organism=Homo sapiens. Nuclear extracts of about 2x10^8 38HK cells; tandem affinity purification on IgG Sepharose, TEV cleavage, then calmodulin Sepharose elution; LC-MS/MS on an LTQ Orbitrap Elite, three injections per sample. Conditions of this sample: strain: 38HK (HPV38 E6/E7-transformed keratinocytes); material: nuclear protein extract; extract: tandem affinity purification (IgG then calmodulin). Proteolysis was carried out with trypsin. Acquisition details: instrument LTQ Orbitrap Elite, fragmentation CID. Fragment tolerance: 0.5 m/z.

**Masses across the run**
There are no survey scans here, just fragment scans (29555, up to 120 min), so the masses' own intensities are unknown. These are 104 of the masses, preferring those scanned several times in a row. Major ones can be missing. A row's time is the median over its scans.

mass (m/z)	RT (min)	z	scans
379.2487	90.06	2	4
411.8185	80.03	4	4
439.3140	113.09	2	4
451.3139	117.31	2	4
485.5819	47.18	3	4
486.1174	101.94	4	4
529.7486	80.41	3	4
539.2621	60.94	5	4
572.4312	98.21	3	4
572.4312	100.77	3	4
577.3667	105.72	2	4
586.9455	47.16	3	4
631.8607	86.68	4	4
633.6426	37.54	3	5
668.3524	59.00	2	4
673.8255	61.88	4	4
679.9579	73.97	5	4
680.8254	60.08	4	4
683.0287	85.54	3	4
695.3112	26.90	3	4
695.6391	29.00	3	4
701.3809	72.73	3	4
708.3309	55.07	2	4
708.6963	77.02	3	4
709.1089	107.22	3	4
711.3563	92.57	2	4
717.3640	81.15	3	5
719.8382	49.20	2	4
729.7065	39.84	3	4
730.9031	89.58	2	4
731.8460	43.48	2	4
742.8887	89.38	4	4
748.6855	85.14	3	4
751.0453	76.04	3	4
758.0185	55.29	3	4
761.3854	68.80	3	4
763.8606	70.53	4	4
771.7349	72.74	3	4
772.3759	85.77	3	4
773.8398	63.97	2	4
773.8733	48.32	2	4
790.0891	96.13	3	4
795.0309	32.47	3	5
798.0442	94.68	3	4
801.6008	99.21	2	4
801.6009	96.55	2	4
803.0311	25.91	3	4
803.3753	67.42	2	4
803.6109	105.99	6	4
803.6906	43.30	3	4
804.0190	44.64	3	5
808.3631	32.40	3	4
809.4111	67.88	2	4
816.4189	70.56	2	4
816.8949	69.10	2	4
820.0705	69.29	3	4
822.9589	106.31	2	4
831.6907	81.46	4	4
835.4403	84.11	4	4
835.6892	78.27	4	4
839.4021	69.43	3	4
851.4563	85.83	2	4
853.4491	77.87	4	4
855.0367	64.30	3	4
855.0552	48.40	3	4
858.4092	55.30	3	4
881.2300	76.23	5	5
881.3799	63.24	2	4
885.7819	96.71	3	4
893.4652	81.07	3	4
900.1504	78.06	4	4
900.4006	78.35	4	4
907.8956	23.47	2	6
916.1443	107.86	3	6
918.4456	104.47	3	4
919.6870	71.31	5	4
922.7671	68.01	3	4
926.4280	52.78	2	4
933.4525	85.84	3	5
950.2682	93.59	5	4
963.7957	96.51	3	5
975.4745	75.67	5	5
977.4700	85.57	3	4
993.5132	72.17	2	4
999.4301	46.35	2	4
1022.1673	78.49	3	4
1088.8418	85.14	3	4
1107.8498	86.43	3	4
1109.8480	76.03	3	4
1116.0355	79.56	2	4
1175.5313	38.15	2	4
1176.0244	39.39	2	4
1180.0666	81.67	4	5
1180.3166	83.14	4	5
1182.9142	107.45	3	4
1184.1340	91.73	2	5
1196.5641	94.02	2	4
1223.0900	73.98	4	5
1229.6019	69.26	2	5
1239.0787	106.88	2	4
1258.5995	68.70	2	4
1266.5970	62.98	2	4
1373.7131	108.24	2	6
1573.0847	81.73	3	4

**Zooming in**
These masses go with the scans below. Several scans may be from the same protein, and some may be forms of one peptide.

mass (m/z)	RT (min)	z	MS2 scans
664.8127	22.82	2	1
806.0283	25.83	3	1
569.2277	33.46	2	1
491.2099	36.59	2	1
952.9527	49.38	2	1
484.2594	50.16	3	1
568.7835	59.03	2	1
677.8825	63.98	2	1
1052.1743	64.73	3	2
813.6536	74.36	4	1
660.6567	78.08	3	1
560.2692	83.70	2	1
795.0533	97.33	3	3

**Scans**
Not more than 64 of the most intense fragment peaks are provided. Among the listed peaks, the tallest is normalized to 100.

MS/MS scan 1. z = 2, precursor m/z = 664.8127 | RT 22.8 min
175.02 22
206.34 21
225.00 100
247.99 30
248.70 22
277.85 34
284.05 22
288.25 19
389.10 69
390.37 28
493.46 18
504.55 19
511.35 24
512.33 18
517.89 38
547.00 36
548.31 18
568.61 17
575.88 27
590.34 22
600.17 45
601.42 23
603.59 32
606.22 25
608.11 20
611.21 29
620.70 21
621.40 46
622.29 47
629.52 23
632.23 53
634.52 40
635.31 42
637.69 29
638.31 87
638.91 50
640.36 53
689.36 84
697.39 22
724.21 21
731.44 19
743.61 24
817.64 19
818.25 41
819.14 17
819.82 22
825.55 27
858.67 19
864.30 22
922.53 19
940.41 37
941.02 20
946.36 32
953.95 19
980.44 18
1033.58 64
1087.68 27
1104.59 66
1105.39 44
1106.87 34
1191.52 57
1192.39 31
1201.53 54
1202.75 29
Candidates, best first:
1. HSASQEGQDTIR: almost certain, 99%
From: Filaggrin (FLG, P20930)
Annotated peaks: 175.02 [y1], 288.25 [y2], 389.10 [y3], 632.23 [y5], 689.36 [y6], 818.25 [y7], 946.36 [y8], 1033.58 [y9], 1104.59 [y10], 1191.52 [y11], 225.00 [b2], 511.35 [b5], 640.36 [b6], 697.39 [b7], 825.55 [b8], 940.41 [b9], 819.14 [y7 isotope], 1192.39 [y11 isotope]

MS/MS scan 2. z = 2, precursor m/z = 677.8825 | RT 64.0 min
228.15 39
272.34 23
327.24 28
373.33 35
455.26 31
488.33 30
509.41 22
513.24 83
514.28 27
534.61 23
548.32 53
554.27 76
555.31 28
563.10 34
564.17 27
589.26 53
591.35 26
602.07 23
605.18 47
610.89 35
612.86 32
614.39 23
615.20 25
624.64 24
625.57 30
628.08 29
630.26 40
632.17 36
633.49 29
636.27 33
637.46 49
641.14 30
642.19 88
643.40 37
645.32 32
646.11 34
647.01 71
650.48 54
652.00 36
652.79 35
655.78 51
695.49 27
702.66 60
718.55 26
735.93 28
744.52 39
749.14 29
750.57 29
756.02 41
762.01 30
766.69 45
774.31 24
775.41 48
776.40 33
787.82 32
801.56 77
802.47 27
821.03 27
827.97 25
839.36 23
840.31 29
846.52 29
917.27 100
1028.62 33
Candidates, best first:
1. [Carbamidomethyl]-LGVQVVITDPEK: more likely than not, 70%
From: T-complex protein 1 subunit alpha (TCP1, P17987), if the peptide is right
Annotated peaks: 373.33 [y3], 488.33 [y4], 589.26 [y5], 702.66 [y6], 801.56 [y7], 1028.62 [y9], 228.15 [b2], 327.24 [b3], 455.26 [b4], 554.27 [b5], 766.69 [b7], 555.31 [b5 isotope], 802.47 [y7 isotope]

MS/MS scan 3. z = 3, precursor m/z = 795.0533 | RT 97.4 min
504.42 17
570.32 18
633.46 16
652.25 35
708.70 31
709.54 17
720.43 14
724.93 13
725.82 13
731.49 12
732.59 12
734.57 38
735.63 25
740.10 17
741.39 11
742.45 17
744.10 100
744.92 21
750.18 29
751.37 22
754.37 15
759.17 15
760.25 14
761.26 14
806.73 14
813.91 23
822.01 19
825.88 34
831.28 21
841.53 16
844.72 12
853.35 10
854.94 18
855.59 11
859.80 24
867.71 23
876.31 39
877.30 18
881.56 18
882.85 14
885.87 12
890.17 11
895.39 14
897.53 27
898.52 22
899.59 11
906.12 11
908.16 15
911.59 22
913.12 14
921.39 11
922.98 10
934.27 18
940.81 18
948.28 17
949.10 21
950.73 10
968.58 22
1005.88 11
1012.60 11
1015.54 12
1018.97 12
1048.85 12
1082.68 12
Candidates, best first:
1. DPFEVDLSHVYLAYTEESLR: almost certain, 99%
From: Kinesin-like protein KIF3A (KIF3A, Q9Y496)
Annotated peaks: 504.42 [y4], 633.46 [y5], 734.57 [y6], 897.53 [y7], 968.58 [y8], 948.28 [y16++], 652.25 [b11++], 708.70 [b12++], 744.10 [b13++], 825.88 [b14++], 876.31 [b15++], 940.81 [b16++], 1048.85 [b18++], 570.32 [b10++ or b5-H2O], 1012.60 [y17++ or a9]

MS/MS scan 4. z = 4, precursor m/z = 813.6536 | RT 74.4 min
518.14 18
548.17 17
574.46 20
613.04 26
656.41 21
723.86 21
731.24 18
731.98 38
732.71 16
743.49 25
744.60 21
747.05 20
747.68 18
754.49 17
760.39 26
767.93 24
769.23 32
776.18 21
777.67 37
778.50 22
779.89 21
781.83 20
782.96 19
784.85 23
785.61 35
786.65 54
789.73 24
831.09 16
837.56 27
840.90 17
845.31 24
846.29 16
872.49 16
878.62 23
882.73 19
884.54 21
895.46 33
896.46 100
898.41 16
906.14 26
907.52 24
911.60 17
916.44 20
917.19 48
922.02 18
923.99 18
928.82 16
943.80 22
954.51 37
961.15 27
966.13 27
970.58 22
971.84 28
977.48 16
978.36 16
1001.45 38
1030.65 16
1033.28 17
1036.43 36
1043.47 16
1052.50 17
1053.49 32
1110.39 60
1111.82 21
Candidates, best first:
1. SRLEQEIATYRSLLEGQEDHYNNLSASK: almost certain, 99%
From: Keratin, type I cytoskeletal 19 (KRT19, P08727) (or a close relative)
Annotated peaks: 896.46 [y8], 731.98 [y13++], 743.49 [b6], 831.09 [b14++], 895.46 [b15++], 923.99 [b16++], 1052.50 [b18++], 1110.39 [b19++], 954.51 [b24+++]

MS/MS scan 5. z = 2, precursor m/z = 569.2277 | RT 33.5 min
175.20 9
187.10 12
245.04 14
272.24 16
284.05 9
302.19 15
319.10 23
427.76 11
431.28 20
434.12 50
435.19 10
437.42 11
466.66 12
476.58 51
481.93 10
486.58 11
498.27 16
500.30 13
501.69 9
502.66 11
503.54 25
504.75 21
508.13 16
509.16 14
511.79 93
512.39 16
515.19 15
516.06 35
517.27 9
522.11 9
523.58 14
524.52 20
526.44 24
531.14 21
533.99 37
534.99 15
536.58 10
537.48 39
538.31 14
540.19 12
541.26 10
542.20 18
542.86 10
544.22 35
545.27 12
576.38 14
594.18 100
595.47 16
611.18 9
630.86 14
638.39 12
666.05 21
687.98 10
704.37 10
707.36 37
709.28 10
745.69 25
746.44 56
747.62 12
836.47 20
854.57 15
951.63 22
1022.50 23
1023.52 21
Candidates, best first:
1. GEDELC[Carbamidomethyl]DSGR: almost certain, 99%
From: A-kinase anchor protein 8 (AKAP8, O43823)
Annotated peaks: 175.20 [y1], 319.10 [y3], 434.12 [y4], 594.18 [y5], 707.36 [y6], 836.47 [y7], 476.58 [y8++], 187.10 [b2], 302.19 [b3], 431.28 [b4], 544.22 [b5], 704.37 [b6], 284.05 [b3-H2O], 435.19 [y4 isotope], 545.27 [b5 isotope]

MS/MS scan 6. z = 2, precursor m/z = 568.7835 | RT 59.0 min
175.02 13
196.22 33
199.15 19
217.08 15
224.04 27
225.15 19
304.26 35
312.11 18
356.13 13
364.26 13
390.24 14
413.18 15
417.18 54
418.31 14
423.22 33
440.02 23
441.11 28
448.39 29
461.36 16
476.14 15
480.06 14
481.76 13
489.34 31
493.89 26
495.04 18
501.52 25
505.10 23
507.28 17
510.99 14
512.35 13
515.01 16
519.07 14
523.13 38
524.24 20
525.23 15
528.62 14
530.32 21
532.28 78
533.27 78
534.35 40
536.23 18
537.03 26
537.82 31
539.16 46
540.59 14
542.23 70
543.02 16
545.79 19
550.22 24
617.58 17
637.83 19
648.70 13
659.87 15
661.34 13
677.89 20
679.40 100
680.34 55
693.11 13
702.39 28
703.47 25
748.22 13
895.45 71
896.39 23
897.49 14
Candidates, best first:
1. QLSEFDIER: almost certain, 99%
From: CTTNBP2 N-terminal-like protein (CTTNBP2NL, Q9P2B4)
Annotated peaks: 175.02 [y1], 304.26 [y2], 417.18 [y3], 532.28 [y4], 679.40 [y5], 895.45 [y7], 448.39 [y7++], 661.34 [y5-H2O], 312.11 [b3-NH3], 702.39 [b6-H2O], 418.31 [y3 isotope], 680.34 [y5 isotope], 896.39 [y7 isotope]

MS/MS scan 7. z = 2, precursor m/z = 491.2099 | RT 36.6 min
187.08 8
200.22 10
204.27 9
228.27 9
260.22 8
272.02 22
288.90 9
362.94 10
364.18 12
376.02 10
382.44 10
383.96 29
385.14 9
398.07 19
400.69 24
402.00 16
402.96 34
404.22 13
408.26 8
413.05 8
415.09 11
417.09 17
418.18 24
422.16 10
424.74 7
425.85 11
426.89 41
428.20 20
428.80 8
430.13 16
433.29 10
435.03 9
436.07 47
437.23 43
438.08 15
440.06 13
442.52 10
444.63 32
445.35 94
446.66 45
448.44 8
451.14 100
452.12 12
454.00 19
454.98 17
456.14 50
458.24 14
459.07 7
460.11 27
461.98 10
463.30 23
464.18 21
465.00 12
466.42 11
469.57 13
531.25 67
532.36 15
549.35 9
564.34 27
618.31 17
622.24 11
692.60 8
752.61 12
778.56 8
Candidates, best first:
1. EIC[Carbamidomethyl]QSC[Carbamidomethyl]GK: highly likely, 90%
From: Collagen alpha-5(VI) chain (COL6A5, A8TX70)
Annotated peaks: 204.27 [y2], 364.18 [y3], 451.14 [y4], 426.89 [y7++], 402.96 [b3], 531.25 [b4], 618.31 [b5], 778.56 [b6], 452.12 [y4 isotope], 532.36 [b4 isotope]

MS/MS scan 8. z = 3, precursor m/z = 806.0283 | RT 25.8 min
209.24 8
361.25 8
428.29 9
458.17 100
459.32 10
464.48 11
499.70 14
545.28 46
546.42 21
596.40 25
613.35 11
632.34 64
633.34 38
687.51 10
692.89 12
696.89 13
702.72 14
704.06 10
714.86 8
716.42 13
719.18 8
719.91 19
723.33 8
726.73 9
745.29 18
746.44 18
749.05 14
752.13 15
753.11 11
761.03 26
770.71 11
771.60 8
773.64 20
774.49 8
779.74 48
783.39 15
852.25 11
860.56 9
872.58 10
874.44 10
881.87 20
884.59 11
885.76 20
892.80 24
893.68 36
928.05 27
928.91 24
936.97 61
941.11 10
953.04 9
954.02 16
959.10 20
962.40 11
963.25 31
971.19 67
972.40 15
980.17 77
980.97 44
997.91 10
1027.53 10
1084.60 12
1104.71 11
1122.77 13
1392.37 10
Candidates, best first:
1. HAETSSGGQAASSQEQAR[Deamidated]SSPGER: more likely than not, 70%
From: Filaggrin (FLG, P20930), if the peptide is right
Annotated peaks: 361.25 [y3], 458.17 [y4], 545.28 [y5], 632.34 [y6], 860.56 [y8], 1104.71 [y22++], 209.24 [b2], 613.35 [b6], 428.29 [b9++], 1084.60 [b12], 714.86 [b15++], 892.80 [b18++], 980.17 [b20++], 971.19 [b20-H2O++], 459.32 [y4 isotope], 546.42 [y5 isotope]

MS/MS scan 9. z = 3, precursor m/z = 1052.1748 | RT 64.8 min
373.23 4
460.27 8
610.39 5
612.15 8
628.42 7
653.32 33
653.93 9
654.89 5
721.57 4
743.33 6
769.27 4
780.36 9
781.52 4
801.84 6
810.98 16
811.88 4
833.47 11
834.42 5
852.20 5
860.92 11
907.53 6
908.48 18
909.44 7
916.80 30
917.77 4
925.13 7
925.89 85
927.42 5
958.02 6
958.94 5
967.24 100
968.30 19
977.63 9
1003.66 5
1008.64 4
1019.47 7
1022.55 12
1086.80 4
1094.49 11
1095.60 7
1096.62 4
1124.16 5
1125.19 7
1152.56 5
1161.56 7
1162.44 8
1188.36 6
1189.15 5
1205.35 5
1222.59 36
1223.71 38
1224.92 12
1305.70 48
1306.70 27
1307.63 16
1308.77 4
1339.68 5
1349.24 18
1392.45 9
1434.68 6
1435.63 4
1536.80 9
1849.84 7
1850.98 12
Candidates, best first: no confident match

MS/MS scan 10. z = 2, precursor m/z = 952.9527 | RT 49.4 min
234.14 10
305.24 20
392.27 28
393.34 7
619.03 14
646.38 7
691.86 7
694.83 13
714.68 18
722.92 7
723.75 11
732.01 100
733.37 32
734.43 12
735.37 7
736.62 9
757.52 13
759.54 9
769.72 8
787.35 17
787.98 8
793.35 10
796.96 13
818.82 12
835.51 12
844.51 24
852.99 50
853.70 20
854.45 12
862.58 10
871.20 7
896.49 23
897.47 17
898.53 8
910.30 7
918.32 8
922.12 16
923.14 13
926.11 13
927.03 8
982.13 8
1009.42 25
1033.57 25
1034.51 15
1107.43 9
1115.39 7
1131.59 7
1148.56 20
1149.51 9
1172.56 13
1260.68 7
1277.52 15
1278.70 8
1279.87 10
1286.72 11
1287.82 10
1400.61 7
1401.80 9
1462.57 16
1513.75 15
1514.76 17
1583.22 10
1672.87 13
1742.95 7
Candidates, best first:
1. SLLEGQEDHYNNLSASK: almost certain, 99%
From: Keratin, type I cytoskeletal 19 (KRT19, P08727) (or a close relative)
Annotated peaks: 234.14 [y2], 305.24 [y3], 392.27 [y4], 733.37 [y7], 896.49 [y8], 1033.57 [y9], 1148.56 [y10], 1277.52 [y11], 1462.57 [y13], 732.01 [y13++], 852.99 [y15++], 1009.42 [b9], 1172.56 [b10], 1286.72 [b11], 1400.61 [b12], 1513.75 [b13], 1131.59 [y10-NH3], 1260.68 [y11-NH3], 722.92 [y13-H2O++], 787.35 [y14-H2O++], 854.45 [b8-H2O], 691.86 [b12-H2O++], 757.52 [b7 or b13++], 393.34 [y4 isotope], 734.43 [y7 isotope], 897.47 [y8 isotope], 1034.51 [y9 isotope], 1149.51 [y10 isotope], 1278.70 [y11 isotope], 1287.82 [b11 isotope], 1514.76 [b13 isotope]

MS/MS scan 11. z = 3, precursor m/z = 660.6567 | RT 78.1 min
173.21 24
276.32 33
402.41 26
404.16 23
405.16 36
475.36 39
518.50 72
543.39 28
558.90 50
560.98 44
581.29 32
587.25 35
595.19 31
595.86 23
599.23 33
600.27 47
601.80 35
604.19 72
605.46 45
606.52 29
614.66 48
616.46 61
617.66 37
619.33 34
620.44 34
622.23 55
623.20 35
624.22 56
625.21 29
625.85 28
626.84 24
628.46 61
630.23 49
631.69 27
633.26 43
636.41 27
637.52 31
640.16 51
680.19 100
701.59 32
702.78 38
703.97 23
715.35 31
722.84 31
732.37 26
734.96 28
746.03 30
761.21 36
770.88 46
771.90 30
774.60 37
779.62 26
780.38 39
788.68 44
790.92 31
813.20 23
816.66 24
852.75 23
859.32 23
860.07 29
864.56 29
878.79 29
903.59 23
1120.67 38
Candidates, best first:
1. EYEAELETQLQQIETR: almost certain, 99%
From: Nuclear distribution protein nudE homolog 1 (NDE1, Q9NXR1)
Annotated peaks: 276.32 [y2], 405.16 [y3], 518.50 [y4], 774.60 [y6], 558.90 [y9++], 680.19 [y11++], 780.38 [y13++], 622.23 [b5], 864.56 [b7], 604.19 [b10++], 788.68 [b13++], 903.59 [b15++], 404.16 [b3-H2O], 779.62 [b13-H2O++]

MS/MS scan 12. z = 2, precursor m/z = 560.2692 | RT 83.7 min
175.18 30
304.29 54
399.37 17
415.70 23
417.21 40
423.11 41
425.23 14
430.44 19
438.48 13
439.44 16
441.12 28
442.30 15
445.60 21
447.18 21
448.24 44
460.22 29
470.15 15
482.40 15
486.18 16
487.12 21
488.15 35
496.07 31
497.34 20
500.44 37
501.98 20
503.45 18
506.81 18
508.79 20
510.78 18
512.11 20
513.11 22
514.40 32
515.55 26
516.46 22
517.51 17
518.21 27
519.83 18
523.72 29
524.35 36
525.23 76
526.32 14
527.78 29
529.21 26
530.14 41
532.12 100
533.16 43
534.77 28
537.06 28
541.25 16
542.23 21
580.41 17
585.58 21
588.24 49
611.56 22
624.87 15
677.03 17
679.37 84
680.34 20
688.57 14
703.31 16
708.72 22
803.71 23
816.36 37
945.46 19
Compared with scan 6, the neutral mass is about 17.03 Da lighter. Recurring here: scan 6's y1, y2, y3, y4, y5 and y7++.
Candidates, best first:
1. [Gln->pyro-Glu]-QLSEFDIER: almost certain, 99%
From: CTTNBP2 N-terminal-like protein (CTTNBP2NL, Q9P2B4)
Annotated peaks: 175.18 [y1], 304.29 [y2], 417.21 [y3], 532.12 [y4], 679.37 [y5], 448.24 [y7++], 441.12 [b4], 588.24 [b5], 703.31 [b6], 816.36 [b7], 945.46 [b8], 423.11 [b4-H2O], 533.16 [y4 isotope], 680.34 [y5 isotope]

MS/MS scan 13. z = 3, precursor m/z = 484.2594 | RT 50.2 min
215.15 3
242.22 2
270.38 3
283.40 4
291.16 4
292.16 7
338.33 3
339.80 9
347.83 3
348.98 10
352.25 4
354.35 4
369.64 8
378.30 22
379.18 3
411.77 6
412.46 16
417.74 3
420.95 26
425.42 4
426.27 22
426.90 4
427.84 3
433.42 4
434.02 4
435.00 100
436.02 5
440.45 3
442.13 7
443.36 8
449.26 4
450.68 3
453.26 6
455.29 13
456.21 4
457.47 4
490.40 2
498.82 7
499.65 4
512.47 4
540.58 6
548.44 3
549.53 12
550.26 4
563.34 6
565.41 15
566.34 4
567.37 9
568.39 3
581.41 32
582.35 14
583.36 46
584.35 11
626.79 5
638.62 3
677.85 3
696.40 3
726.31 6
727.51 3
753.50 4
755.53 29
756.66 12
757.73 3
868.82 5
Candidates, best first:
1. [Gln->pyro-Glu]-QNGSGRIRQAAGPR: more likely than not, 80%
From: Isoform 3 of Elongator complex protein 4 (ELP4, Q96EB1-3), if the peptide is right
Annotated peaks: 755.53 [y7], 378.30 [y7++], 435.00 [y8++], 583.36 [b6], 696.40 [b7], 348.98 [b7++], 565.41 [b6-H2O], 339.80 [b7-H2O++], 581.41 [y6-H2O or b12-H2O++], 584.35 [b6 isotope], 756.66 [y7 isotope]

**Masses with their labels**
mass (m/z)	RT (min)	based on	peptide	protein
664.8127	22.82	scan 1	HSASQEGQDTIR	FLG
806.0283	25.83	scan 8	HAETSSGGQAASSQEQAR[Deamidated]SSPGER (uncertain)	FLG, if the peptide is right
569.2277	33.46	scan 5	GEDELC[Carbamidomethyl]DSGR	AKAP8
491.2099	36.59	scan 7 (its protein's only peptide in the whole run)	EIC[Carbamidomethyl]QSC[Carbamidomethyl]GK	COL6A5 (rests on one peptide)
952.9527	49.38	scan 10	SLLEGQEDHYNNLSASK	KRT19 (or a close relative)
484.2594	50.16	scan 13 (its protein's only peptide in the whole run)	[Gln->pyro-Glu]-QNGSGRIRQAAGPR (uncertain)	ELP4, if the peptide is right (rests on one peptide)
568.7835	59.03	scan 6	QLSEFDIER	CTTNBP2NL
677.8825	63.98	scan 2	[Carbamidomethyl]-LGVQVVITDPEK (uncertain)	TCP1, if the peptide is right
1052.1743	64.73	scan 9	unknown	-
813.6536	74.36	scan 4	SRLEQEIATYRSLLEGQEDHYNNLSASK	KRT19 (or a close relative)
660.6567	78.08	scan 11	EYEAELETQLQQIETR	NDE1
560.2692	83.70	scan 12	[Gln->pyro-Glu]-QLSEFDIER	CTTNBP2NL
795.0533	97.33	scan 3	DPFEVDLSHVYLAYTEESLR	KIF3A

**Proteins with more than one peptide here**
- Scans 4 and 10: 2 peptides of Keratin, type I cytoskeletal 19 (KRT19, P08727). These scans cover residues 371-398 of its 400 residues.